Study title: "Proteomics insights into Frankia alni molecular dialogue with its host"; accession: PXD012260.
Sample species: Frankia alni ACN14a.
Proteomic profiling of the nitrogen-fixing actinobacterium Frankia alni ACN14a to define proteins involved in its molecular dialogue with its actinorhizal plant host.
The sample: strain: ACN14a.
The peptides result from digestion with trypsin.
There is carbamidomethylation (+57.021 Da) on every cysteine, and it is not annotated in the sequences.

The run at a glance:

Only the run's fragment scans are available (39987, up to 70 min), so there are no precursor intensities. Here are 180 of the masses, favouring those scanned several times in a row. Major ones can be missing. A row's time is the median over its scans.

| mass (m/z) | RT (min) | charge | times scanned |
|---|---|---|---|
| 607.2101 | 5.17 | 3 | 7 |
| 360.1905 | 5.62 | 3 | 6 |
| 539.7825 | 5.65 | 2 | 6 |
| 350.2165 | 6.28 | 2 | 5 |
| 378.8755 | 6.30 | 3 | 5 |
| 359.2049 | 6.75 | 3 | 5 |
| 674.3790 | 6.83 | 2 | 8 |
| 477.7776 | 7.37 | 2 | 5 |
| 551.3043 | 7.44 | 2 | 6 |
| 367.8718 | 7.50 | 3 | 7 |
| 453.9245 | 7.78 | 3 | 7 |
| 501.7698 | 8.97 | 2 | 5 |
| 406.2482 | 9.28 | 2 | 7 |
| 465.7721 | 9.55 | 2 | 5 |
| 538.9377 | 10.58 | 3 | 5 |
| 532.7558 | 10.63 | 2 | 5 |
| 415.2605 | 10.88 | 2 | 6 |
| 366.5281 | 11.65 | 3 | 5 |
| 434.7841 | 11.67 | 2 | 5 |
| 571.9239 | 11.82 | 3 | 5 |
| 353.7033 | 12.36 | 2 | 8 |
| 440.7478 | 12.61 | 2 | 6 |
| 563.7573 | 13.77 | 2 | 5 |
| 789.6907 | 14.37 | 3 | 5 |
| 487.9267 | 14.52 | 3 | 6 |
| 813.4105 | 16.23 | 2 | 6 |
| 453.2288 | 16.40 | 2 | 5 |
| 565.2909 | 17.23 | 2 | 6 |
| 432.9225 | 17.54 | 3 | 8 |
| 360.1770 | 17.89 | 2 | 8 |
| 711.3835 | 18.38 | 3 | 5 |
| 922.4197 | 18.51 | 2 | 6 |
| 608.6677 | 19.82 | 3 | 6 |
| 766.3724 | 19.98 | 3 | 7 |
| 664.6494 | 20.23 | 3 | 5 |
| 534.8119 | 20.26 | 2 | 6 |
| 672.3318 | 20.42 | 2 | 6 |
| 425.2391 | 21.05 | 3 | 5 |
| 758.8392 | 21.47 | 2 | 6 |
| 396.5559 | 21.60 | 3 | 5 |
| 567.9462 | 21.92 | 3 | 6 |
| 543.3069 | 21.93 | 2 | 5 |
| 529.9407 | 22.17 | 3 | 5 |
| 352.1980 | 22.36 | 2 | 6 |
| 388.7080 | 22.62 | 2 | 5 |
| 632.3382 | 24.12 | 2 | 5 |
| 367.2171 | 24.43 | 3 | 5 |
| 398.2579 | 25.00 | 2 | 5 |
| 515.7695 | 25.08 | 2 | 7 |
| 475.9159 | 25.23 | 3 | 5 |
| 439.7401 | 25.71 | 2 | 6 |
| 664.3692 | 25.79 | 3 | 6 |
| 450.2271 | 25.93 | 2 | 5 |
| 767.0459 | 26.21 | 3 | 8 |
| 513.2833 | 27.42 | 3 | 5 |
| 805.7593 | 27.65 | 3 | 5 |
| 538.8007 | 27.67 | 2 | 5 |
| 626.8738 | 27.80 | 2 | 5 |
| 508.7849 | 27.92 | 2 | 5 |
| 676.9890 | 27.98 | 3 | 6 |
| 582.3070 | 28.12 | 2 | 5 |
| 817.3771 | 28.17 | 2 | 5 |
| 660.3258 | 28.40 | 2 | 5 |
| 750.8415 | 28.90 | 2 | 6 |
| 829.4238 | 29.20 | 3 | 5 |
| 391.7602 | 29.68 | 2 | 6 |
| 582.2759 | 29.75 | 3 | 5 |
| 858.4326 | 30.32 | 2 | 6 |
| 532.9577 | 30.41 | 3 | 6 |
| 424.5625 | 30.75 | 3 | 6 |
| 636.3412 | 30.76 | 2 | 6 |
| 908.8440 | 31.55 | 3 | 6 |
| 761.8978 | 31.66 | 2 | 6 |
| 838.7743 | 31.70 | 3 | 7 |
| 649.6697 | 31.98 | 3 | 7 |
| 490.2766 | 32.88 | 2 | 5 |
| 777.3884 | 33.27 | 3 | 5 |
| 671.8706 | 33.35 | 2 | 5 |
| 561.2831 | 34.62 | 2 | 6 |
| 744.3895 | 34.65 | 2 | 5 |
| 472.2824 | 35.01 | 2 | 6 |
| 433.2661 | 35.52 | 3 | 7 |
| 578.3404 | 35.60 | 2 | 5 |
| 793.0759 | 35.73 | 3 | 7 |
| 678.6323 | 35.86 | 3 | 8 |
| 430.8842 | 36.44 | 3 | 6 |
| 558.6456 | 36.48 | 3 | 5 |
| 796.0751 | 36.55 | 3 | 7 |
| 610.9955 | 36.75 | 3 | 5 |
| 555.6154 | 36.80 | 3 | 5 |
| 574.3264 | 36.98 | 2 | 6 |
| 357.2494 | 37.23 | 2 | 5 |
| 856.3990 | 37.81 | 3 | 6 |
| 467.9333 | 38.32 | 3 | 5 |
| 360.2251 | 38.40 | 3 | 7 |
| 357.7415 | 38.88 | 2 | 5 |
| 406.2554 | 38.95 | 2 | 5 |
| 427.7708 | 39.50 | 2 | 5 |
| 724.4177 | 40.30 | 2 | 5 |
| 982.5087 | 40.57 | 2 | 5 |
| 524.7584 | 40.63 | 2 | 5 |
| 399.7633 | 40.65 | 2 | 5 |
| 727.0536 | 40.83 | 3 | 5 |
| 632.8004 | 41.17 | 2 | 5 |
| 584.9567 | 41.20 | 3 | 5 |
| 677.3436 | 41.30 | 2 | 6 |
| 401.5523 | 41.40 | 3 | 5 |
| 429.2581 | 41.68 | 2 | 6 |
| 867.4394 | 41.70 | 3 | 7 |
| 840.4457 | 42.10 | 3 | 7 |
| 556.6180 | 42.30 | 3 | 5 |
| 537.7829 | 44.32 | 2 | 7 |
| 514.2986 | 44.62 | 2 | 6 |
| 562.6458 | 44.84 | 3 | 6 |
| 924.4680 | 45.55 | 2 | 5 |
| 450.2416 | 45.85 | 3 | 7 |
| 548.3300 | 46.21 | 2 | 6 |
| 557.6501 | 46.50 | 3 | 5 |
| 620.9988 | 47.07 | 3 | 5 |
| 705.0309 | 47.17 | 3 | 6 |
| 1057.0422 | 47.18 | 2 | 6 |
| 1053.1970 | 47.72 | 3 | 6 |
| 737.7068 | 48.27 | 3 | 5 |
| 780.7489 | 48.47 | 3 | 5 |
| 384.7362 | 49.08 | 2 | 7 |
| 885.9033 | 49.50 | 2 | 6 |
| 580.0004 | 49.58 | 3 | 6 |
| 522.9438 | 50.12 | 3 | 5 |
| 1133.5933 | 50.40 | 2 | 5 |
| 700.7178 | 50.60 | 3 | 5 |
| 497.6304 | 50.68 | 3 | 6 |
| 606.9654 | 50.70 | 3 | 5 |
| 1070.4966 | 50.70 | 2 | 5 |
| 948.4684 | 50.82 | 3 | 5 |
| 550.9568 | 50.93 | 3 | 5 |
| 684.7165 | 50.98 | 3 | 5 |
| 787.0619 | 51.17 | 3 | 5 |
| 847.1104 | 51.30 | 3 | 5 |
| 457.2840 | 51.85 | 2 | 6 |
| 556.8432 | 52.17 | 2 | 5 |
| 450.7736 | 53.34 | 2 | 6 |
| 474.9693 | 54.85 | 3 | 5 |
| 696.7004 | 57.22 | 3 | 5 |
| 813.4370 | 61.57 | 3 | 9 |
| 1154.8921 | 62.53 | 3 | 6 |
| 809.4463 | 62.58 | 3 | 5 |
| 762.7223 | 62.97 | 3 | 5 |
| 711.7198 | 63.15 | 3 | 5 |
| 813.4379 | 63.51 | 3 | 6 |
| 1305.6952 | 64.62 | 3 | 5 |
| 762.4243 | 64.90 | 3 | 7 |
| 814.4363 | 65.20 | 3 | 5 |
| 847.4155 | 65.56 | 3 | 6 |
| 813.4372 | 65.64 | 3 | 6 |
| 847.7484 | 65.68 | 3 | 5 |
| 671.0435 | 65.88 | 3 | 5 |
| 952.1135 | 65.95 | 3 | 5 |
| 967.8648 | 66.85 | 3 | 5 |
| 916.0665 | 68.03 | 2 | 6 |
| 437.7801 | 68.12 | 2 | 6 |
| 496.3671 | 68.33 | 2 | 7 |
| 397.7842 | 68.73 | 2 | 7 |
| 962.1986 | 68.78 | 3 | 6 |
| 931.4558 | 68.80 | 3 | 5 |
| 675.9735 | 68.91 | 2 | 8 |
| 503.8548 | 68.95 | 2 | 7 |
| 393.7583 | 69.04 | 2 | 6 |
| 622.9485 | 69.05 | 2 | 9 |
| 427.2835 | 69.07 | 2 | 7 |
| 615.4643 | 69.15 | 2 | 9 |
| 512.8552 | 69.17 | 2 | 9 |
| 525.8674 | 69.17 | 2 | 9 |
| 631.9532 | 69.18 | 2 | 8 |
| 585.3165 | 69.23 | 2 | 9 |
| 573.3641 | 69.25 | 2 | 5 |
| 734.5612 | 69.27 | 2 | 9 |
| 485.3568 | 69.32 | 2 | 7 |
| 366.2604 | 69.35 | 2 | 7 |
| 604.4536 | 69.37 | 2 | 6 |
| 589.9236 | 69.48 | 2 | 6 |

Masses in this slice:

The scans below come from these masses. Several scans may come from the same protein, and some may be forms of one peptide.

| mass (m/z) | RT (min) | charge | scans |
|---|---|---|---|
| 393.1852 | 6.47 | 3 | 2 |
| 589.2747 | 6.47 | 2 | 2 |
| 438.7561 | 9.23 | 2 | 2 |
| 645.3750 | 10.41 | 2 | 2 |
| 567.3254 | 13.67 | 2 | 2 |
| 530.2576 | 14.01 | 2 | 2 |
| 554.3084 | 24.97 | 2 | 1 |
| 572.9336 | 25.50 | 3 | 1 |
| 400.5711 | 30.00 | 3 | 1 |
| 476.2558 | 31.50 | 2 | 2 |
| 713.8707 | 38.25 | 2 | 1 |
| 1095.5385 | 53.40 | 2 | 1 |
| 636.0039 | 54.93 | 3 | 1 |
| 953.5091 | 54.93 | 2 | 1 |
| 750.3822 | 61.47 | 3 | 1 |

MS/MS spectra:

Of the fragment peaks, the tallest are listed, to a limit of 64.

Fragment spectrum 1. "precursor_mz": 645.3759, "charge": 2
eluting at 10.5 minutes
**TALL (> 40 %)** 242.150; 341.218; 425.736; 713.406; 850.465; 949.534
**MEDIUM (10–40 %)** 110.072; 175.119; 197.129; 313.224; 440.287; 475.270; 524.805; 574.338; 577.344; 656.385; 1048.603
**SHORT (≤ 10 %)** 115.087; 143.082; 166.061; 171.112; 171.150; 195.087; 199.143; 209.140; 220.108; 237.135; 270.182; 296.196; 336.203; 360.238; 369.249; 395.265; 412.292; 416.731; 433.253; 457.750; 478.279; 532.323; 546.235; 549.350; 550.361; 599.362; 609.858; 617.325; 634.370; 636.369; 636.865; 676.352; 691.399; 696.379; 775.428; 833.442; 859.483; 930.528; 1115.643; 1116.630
Fragment assignments: {"175.119": "y1", "360.238": "y3", "599.362": "y6", "656.385": "y7", "713.406": "y8", "850.465": "y9", "425.736": "y9 2+", "949.534": "y10", "475.270": "y10 2+", "1048.603": "y11", "524.805": "y11 2+", "574.338": "y12 2+", "609.858": "y13 2+", "143.082": "b2", "242.150": "b3", "341.218": "b4", "440.287": "b5", "577.344": "b6", "634.370": "b7", "859.483": "b10", "1115.643": "b13", "696.379": "y8-NH3", "833.442": "y9-NH3", "115.087": "a2", "313.224": "a4", "412.292": "a5", "549.350": "a6", "636.369": "parent-H2O 2+", "636.865": "parent-NH3 2+", "171.112": "int AV", "171.150": "int VV-CO", "195.087": "int HG", "199.143": "int VV", "209.140": "int VH-CO", "237.135": "int VH", "270.182": "int AVV", "336.203": "int VVH", "369.249": "int AVVV", "110.072": "immonium H"}
Ranking:
1) AAVVVHGGPAAGKR 0.99
Source protein: 3-hydroxyacyl-CoA dehydrogenase (FRAAL3974, Q0RIQ1)

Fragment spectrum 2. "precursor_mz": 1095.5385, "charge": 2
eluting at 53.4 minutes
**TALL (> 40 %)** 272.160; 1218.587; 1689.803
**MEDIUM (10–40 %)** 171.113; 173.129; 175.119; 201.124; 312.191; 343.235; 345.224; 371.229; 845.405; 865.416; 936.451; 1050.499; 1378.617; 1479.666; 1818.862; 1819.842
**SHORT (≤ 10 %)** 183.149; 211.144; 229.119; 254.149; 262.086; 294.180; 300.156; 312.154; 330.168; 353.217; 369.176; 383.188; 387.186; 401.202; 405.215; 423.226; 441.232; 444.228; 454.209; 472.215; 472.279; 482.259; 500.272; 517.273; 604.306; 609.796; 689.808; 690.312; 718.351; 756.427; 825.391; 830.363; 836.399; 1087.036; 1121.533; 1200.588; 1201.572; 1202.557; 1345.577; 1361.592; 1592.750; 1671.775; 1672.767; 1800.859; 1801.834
Fragment assignments: none
Ranking: no reliable match

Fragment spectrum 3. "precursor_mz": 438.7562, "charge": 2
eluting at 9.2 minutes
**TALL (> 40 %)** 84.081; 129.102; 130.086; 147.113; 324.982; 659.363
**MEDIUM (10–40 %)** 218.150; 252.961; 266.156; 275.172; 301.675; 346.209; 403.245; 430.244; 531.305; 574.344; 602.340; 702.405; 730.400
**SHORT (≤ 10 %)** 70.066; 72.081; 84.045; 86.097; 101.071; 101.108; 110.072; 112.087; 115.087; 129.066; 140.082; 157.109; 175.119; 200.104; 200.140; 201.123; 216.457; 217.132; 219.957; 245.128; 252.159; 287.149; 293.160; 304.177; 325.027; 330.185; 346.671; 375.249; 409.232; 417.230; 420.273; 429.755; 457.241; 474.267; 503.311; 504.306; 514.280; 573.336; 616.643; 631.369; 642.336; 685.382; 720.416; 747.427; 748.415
Fragment assignments: {"147.113": "y1", "218.150": "y2", "275.172": "y3", "346.209": "y4", "474.267": "y5", "573.336": "y6", "304.177": "b2", "403.245": "b3", "531.305": "b4", "266.156": "b4 2+", "602.340": "b5", "301.675": "b5 2+", "659.363": "b6", "330.185": "b6 2+", "730.400": "b7", "129.102": "y1-H2O", "130.086": "y1-NH3", "200.140": "y2-H2O", "201.123": "y2-NH3", "457.241": "y5-NH3", "287.149": "b2-NH3", "514.280": "b4-NH3", "293.160": "b5-NH3 2+", "642.336": "b6-NH3", "375.249": "a3", "503.311": "a4", "574.344": "a5", "631.369": "a6", "702.405": "a7", "429.755": "parent-H2O 2+", "430.244": "parent-NH3 2+", "129.066": "int AG", "200.104": "int QA", "72.081": "immonium V", "84.045": "immonium Q-NH3", "84.081": "immonium K-NH3", "101.071": "immonium Q", "101.108": "immonium K", "112.087": "immonium R-NH3"}
Ranking:
1) RFVQAGAK 0.99
Source protein: 3-hydroxyacyl-CoA dehydrogenase (FRAAL3974, Q0RIQ1)

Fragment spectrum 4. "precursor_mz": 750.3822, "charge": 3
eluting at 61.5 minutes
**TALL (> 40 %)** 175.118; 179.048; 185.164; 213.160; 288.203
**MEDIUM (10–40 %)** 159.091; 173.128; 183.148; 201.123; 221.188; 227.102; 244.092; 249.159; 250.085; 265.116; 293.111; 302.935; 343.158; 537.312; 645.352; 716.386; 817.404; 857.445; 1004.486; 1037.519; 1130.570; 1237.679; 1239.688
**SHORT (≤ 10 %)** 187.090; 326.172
Fragment assignments: none
Ranking: no peptide assigned

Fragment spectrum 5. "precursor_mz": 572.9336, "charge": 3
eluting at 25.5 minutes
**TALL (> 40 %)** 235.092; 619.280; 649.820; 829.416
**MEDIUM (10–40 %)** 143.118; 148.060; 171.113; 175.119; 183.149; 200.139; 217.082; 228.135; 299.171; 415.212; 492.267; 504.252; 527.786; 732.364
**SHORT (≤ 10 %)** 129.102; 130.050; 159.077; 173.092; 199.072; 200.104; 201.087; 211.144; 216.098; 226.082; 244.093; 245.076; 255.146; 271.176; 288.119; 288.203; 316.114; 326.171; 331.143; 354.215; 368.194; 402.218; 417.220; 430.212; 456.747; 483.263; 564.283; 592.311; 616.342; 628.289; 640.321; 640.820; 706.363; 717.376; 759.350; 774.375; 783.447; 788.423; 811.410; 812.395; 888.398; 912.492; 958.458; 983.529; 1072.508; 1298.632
Fragment assignments: {"175.119": "y1", "417.220": "y3", "504.252": "y4", "619.280": "y5", "732.364": "y6", "829.416": "y7", "415.212": "y7 2+", "958.458": "y8", "1072.508": "y9", "171.113": "b2", "228.135": "b3", "299.171": "b4", "430.212": "b5", "759.350": "b8", "811.410": "y7-H2O", "812.395": "y7-NH3", "143.118": "a2", "200.139": "a3", "271.176": "a4", "402.218": "a5", "183.149": "int PL-CO", "200.104": "int AGA", "211.144": "int PL", "216.098": "int SQ", "226.082": "int NE-H2O", "244.093": "int NE", "326.171": "int PLD", "331.143": "int AGAM"}
Ranking:
1) VAGAMSQNEPLDSNQR 0.90
Source protein: 3-hydroxyacyl-CoA dehydrogenase (FRAAL3974, Q0RIQ1)

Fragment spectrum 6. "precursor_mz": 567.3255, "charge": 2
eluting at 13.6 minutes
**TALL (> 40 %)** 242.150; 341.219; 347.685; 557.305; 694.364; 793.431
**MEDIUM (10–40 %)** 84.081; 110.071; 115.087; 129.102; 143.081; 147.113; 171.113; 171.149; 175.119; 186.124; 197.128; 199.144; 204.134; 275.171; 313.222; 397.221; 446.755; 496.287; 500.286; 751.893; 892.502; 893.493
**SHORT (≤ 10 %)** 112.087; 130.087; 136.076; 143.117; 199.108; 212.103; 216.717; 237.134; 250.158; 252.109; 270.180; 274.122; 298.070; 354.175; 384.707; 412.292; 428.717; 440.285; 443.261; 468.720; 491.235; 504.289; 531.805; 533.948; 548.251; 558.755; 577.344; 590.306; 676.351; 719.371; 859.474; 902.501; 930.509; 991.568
Against scan 1, the neutral mass is about 156.10 Da lighter. The peaks in common include that scan's b2, b3, b4, b5, b6 and b10. Shifted by that mass: that scan's y3 to 204.134 (y2 here), y6 to 443.261 (y5 here), y7 to 500.286 (y6 here), y8 to 557.305 (y7 here), y9 to 694.364 (y8 here).
Fragment assignments: {"147.113": "y1", "204.134": "y2", "275.171": "y3", "443.261": "y5", "500.286": "y6", "557.305": "y7", "694.364": "y8", "347.685": "y8 2+", "793.431": "y9", "397.221": "y9 2+", "892.502": "y10", "446.755": "y10 2+", "991.568": "y11", "496.287": "y11 2+", "531.805": "y12 2+", "143.081": "b2", "242.150": "b3", "341.219": "b4", "440.285": "b5", "577.344": "b6", "859.474": "b10", "930.509": "b11", "129.102": "y1-H2O", "130.087": "y1-NH3", "186.124": "y2-H2O", "115.087": "a2", "313.222": "a4", "412.292": "a5", "143.117": "int AV-CO", "171.113": "int AV", "171.149": "int VV-CO", "199.144": "int VV", "212.103": "int GGP", "237.134": "int VH", "252.109": "int HGG", "270.180": "int AVV", "84.081": "immonium K-NH3", "110.071": "immonium H"}
Ranking:
1) AAVVVHGGPAAGK 0.99
Source protein: 3-hydroxyacyl-CoA dehydrogenase (FRAAL3974, Q0RIQ1)

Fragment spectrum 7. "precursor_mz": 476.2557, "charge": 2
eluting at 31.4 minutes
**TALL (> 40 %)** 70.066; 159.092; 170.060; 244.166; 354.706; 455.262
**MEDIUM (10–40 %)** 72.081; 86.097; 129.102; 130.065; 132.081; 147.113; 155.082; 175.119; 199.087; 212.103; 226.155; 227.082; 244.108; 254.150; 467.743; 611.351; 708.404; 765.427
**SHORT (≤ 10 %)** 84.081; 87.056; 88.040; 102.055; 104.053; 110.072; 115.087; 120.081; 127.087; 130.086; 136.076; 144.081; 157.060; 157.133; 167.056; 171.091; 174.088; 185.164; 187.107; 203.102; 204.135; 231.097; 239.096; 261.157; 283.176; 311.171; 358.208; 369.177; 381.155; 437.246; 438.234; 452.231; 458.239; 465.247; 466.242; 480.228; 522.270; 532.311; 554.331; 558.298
Fragment assignments: {"147.113": "y1", "244.166": "y2", "358.208": "y3", "455.262": "y4", "554.331": "y5", "611.351": "y6", "708.404": "y7", "354.706": "y7 2+", "765.427": "y8", "244.108": "b2", "129.102": "y1-H2O", "130.086": "y1-NH3", "226.155": "y2-H2O", "438.234": "y4-NH3", "467.743": "parent-NH3 2+", "127.087": "int GP-CO", "155.082": "int GP", "212.103": "int PN", "254.150": "int PGV", "311.171": "int VPN", "465.247": "int PGVPN", "70.066": "immonium P", "72.081": "immonium V", "84.081": "immonium K-NH3", "87.056": "immonium N", "159.092": "immonium W"}
Ranking:
1) WGPGVPNPK 0.99
Source protein: 3-hydroxyacyl-CoA dehydrogenase (FRAAL3974, Q0RIQ1)

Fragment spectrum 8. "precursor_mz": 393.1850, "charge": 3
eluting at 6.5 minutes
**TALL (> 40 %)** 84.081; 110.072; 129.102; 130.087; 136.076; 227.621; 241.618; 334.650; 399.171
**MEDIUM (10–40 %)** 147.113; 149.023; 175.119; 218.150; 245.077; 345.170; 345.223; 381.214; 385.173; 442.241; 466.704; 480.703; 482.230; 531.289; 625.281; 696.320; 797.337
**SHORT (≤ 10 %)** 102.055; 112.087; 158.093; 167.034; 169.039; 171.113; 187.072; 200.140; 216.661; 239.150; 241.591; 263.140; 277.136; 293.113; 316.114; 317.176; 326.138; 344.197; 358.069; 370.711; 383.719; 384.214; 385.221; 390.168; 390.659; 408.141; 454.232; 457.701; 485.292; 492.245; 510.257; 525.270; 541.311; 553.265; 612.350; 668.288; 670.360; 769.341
Fragment assignments: {"147.113": "y1", "218.150": "y2", "381.214": "y3", "510.257": "y4", "625.281": "y5", "696.320": "y6", "345.170": "b3", "482.230": "b4", "241.618": "b4 2+", "553.265": "b5", "277.136": "b5 2+", "668.288": "b6", "334.650": "b6 2+", "797.337": "b7", "399.171": "b7 2+", "480.703": "b8 2+", "129.102": "y1-H2O", "130.087": "y1-NH3", "200.140": "y2-H2O", "492.245": "y4-H2O", "326.138": "b6-NH3 2+", "390.168": "b7-H2O 2+", "390.659": "b7-NH3 2+", "317.176": "a3", "454.232": "a4", "525.270": "a5", "769.341": "a7", "187.072": "int AD", "245.077": "int DE", "293.113": "int EY", "316.114": "int ADE", "408.141": "int DEY", "84.081": "immonium K-NH3", "102.055": "immonium E", "110.072": "immonium H", "112.087": "immonium R-NH3", "136.076": "immonium Y"}
Ranking:
1) RMGHADEYAK 0.99
Source protein: 3-hydroxyacyl-CoA dehydrogenase (FRAAL3974, Q0RIQ1)
Likely interfering peptide: VRADVAR, 2+, precursor 393.73. Ions: y1 175.119, y3 345.223, b4 442.241, y5 531.289, b5 541.311, b6 612.350

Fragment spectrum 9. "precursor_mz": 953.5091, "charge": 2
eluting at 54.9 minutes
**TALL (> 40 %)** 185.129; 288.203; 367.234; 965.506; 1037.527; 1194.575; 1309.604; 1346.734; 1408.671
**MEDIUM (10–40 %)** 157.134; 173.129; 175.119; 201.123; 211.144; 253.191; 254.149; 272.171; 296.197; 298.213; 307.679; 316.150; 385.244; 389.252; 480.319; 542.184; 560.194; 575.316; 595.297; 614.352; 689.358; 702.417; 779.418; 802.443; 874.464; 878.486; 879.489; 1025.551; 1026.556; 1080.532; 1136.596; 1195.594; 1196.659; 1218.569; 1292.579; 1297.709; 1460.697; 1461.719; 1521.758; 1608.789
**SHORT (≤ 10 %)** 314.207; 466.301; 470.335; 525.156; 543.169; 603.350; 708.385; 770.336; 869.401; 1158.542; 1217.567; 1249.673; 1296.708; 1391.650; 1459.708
Fragment assignments: {"175.119": "y1", "288.203": "y2", "389.252": "y3", "575.316": "y5", "689.358": "y6", "802.443": "y7", "965.506": "y8", "1080.532": "y9", "1194.575": "y10", "1309.604": "y11", "1408.671": "y12", "1521.758": "y13", "1608.789": "y14", "185.129": "b2", "298.213": "b3", "385.244": "b4", "1292.579": "y11-NH3", "1391.650": "y12-NH3", "367.234": "b4-H2O", "480.319": "b5-H2O", "157.134": "a2", "173.129": "int LS-CO", "201.123": "int LS", "296.197": "int LSI-H2O", "314.207": "int LSI"}
Ranking:
1) LALSIVDNDYINGETIR 0.90
Source protein: 3-hydroxyacyl-CoA dehydrogenase (FRAAL3974, Q0RIQ1)

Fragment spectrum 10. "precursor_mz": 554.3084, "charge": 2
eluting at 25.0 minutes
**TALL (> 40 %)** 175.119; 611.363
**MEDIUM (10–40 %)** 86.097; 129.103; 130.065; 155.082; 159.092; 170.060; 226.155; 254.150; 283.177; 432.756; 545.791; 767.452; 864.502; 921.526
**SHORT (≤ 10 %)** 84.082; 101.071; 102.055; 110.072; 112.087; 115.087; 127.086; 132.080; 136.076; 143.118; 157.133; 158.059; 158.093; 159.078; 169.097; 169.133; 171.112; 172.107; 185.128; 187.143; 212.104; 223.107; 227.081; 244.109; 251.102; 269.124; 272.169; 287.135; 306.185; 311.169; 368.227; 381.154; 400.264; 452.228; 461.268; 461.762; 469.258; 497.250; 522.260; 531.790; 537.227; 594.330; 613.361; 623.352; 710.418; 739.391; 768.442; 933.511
Against scan 7, this peptide measures about 156.11 Da heavier. Recurring here: that scan's b2. Shifted by that mass, divided by the ion's charge: that scan's y2 to 400.264 (y3 here), y4 to 611.363 (y5 here), y6 to 767.452 (y7 here), y7 to 864.502 (y8 here), y7 2+ to 432.756 (y8 2+ here).
Fragment assignments: {"175.119": "y1", "400.264": "y3", "611.363": "y5", "306.185": "y5 2+", "767.452": "y7", "864.502": "y8", "432.756": "y8 2+", "921.526": "y9", "461.268": "y9 2+", "244.109": "b2", "497.250": "b5", "158.093": "y1-NH3", "594.330": "y5-NH3", "469.258": "a5", "545.791": "parent-NH3 2+", "127.086": "int GP-CO", "155.082": "int GP", "212.104": "int PN", "226.155": "int PK", "254.150": "int PGV", "311.169": "int VPN", "84.082": "immonium K-NH3", "112.087": "immonium R-NH3", "159.092": "immonium W"}
Ranking:
1) WGPGVPNPKR 0.99
Source protein: 3-hydroxyacyl-CoA dehydrogenase (FRAAL3974, Q0RIQ1)

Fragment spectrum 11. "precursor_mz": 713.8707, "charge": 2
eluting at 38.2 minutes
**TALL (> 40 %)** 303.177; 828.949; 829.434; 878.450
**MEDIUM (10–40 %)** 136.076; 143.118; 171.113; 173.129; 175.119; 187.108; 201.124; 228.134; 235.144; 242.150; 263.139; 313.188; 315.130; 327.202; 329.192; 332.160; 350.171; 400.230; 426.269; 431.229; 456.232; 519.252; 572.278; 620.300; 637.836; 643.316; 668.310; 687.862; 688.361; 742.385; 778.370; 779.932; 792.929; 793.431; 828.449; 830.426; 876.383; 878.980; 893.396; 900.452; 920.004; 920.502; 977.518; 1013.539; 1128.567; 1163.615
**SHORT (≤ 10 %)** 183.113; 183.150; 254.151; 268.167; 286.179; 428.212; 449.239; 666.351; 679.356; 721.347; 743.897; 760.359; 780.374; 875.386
Fragment assignments: {"175.119": "y1", "329.192": "y3", "400.230": "y4", "572.278": "y6", "643.316": "y7", "742.385": "y8", "900.452": "y10", "1013.539": "y11", "1128.567": "y12", "171.113": "b2", "228.134": "b3", "620.300": "y14-NH3 2+", "143.118": "a2", "315.130": "int AGAD"}
Ranking:
1) VAGADLASVAGDAPGR 0.99
Source protein: Uncharacterized protein (FRAAL0044, Q0RUL2)

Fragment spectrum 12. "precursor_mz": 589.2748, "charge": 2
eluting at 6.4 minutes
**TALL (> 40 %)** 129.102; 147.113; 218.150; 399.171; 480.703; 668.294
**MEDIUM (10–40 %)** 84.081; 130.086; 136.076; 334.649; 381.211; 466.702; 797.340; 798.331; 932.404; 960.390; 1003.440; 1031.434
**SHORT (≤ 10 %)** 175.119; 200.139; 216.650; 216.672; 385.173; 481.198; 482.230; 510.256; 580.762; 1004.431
The same neutral mass as scan 8, at another charge and at about the same time. Shared peaks include scan 8's b6 2+, b7, b7 2+, b8 2+, y1, y2, y3 and y4.
Fragment assignments: {"147.113": "y1", "218.150": "y2", "381.211": "y3", "510.256": "y4", "482.230": "b4", "668.294": "b6", "334.649": "b6 2+", "797.340": "b7", "399.171": "b7 2+", "960.390": "b8", "480.703": "b8 2+", "1031.434": "b9", "129.102": "y1-H2O", "130.086": "y1-NH3", "200.139": "y2-H2O", "1003.440": "y9-H2O", "932.404": "a8", "580.762": "parent-NH3 2+", "84.081": "immonium K-NH3", "136.076": "immonium Y"}
Ranking:
1) RMGHADEYAK 0.99
Source protein: 3-hydroxyacyl-CoA dehydrogenase (FRAAL3974, Q0RIQ1)

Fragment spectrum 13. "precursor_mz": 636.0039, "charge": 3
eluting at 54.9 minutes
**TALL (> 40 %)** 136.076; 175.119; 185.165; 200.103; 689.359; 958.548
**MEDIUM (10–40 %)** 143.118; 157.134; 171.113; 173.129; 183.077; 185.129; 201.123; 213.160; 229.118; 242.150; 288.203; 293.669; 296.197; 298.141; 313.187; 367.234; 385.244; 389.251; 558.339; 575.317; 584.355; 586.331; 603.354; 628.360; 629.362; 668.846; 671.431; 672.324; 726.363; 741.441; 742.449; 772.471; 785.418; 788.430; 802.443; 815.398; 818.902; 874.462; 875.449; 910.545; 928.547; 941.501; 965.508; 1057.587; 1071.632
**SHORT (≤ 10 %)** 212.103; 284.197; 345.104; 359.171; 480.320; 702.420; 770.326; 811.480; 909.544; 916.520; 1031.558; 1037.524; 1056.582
Same neutral mass as scan 9, at another charge and at about the same time. Recurring here: that scan's b4, y1, y2, y3, y5, y6, y7 and y8.
Fragment assignments: {"175.119": "y1", "288.203": "y2", "389.251": "y3", "575.317": "y5", "689.359": "y6", "802.443": "y7", "965.508": "y8", "185.129": "b2", "385.244": "b4", "941.501": "b9", "785.418": "y7-NH3", "367.234": "b4-H2O", "480.320": "b5-H2O", "157.134": "a2", "345.104": "int DND", "136.076": "immonium Y"}
Ranking:
1) LALSIVDNDYINGETIR 0.99
Source protein: 3-hydroxyacyl-CoA dehydrogenase (FRAAL3974, Q0RIQ1)

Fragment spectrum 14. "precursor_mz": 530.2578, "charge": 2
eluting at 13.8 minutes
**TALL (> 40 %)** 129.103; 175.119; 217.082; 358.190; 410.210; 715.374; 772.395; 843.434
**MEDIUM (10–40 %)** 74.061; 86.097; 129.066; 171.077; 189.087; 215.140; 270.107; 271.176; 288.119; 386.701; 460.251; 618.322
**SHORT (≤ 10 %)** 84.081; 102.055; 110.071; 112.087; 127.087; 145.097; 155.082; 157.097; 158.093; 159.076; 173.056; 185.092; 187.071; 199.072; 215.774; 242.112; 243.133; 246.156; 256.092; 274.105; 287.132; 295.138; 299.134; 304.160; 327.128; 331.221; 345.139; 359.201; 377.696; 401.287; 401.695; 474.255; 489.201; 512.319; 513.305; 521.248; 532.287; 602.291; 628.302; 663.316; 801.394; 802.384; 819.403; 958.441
Fragment assignments: {"175.119": "y1", "304.160": "y2", "460.251": "y4", "618.322": "y6", "715.374": "y7", "358.190": "y7 2+", "772.395": "y8", "386.701": "y8 2+", "843.434": "y9", "217.082": "b2", "288.119": "b3", "345.139": "b4", "158.093": "y1-NH3", "287.132": "y2-NH3", "377.696": "y8-H2O 2+", "199.072": "b2-H2O", "270.107": "b3-H2O", "327.128": "b4-H2O", "74.061": "a1", "189.087": "a2", "521.248": "parent-H2O 2+", "127.087": "int GP-CO", "129.066": "int AG", "129.103": "int GV-CO", "155.082": "int GP", "157.097": "int GV", "159.076": "int SA", "185.092": "int PS", "187.071": "int DA", "242.112": "int GPS", "102.055": "immonium E", "112.087": "immonium R-NH3"}
Ranking:
1) TDAGPSAGVER 0.99
Source protein: Uncharacterized protein (FRAAL0044, Q0RUL2)

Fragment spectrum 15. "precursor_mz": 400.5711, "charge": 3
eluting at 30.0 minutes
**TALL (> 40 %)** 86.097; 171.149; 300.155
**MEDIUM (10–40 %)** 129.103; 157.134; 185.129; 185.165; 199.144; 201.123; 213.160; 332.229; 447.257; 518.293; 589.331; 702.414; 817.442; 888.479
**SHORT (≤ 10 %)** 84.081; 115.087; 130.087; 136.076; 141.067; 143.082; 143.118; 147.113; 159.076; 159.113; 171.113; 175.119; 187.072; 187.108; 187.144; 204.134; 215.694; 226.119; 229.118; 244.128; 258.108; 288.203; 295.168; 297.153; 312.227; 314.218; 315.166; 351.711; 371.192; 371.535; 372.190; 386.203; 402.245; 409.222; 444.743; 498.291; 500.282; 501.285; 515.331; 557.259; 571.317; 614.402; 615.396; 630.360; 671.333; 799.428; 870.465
Fragment assignments: {"147.113": "y1", "204.134": "y2", "332.229": "y3", "447.257": "y4", "518.293": "y5", "589.331": "y6", "295.168": "y6 2+", "702.414": "y7", "351.711": "y7 2+", "817.442": "y8", "409.222": "y8 2+", "888.479": "y9", "444.743": "y9 2+", "501.285": "y10 2+", "199.144": "b2", "312.227": "b3", "498.291": "b5", "129.103": "y1-H2O", "130.087": "y1-NH3", "187.108": "y2-NH3", "314.218": "y3-H2O", "500.282": "y5-H2O", "571.317": "y6-H2O", "799.428": "y8-H2O", "870.465": "y9-H2O", "171.149": "a2", "115.087": "int AA-CO", "143.082": "int AA", "157.134": "int IA-CO", "159.076": "int AD-CO", "185.129": "int IA", "185.165": "int VI-CO", "187.072": "int AD", "201.123": "int DL-CO", "213.160": "int VI", "229.118": "int DL", "244.128": "int DK", "258.108": "int AAD", "300.155": "int IAD", "315.166": "int ADK", "371.192": "int ADLA", "372.190": "int ADKG", "386.203": "int AADK", "84.081": "immonium K-NH3", "86.097": "immonium L/I"}
Ranking:
1) VVIADLAADKGK 0.99
Source protein: 3-hydroxyacyl-CoA dehydrogenase (FRAAL3974, Q0RIQ1)

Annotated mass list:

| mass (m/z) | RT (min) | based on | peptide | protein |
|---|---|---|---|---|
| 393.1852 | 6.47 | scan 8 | RMGHADEYAK | 3-hydroxyacyl-CoA dehydrogenase (Q0RIQ1) |
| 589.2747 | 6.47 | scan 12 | RMGHADEYAK | 3-hydroxyacyl-CoA dehydrogenase (Q0RIQ1) |
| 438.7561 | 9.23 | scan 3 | RFVQAGAK | 3-hydroxyacyl-CoA dehydrogenase (Q0RIQ1) |
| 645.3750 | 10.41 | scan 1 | AAVVVHGGPAAGKR | 3-hydroxyacyl-CoA dehydrogenase (Q0RIQ1) |
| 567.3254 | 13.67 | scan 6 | AAVVVHGGPAAGK | 3-hydroxyacyl-CoA dehydrogenase (Q0RIQ1) |
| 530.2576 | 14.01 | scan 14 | TDAGPSAGVER | Uncharacterized protein (Q0RUL2) |
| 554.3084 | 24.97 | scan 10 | WGPGVPNPKR | 3-hydroxyacyl-CoA dehydrogenase (Q0RIQ1) |
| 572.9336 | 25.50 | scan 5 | VAGAMSQNEPLDSNQR | 3-hydroxyacyl-CoA dehydrogenase (Q0RIQ1) |
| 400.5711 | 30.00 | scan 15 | VVIADLAADKGK | 3-hydroxyacyl-CoA dehydrogenase (Q0RIQ1) |
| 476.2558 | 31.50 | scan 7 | WGPGVPNPK | 3-hydroxyacyl-CoA dehydrogenase (Q0RIQ1) |
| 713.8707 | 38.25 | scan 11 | VAGADLASVAGDAPGR | Uncharacterized protein (Q0RUL2) |
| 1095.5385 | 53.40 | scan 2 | unknown | - |
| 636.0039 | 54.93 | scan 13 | LALSIVDNDYINGETIR | 3-hydroxyacyl-CoA dehydrogenase (Q0RIQ1) |
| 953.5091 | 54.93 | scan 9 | LALSIVDNDYINGETIR | 3-hydroxyacyl-CoA dehydrogenase (Q0RIQ1) |
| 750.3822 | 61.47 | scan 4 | unknown | - |

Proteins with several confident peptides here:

- Scans 1, 3, 5, 6, 7, 8, 9, 10, 12, 13 and 15: 9 peptides of 3-hydroxyacyl-CoA dehydrogenase (FRAAL3974, Q0RIQ1). These scans cover residues 3-22, 60-73, 105-120 and 190-225 of its 234 residues.
- Scans 11 and 14: 2 peptides of Uncharacterized protein (FRAAL0044, Q0RUL2). These scans cover residues 108-118 and 217-232 of its 232 residues.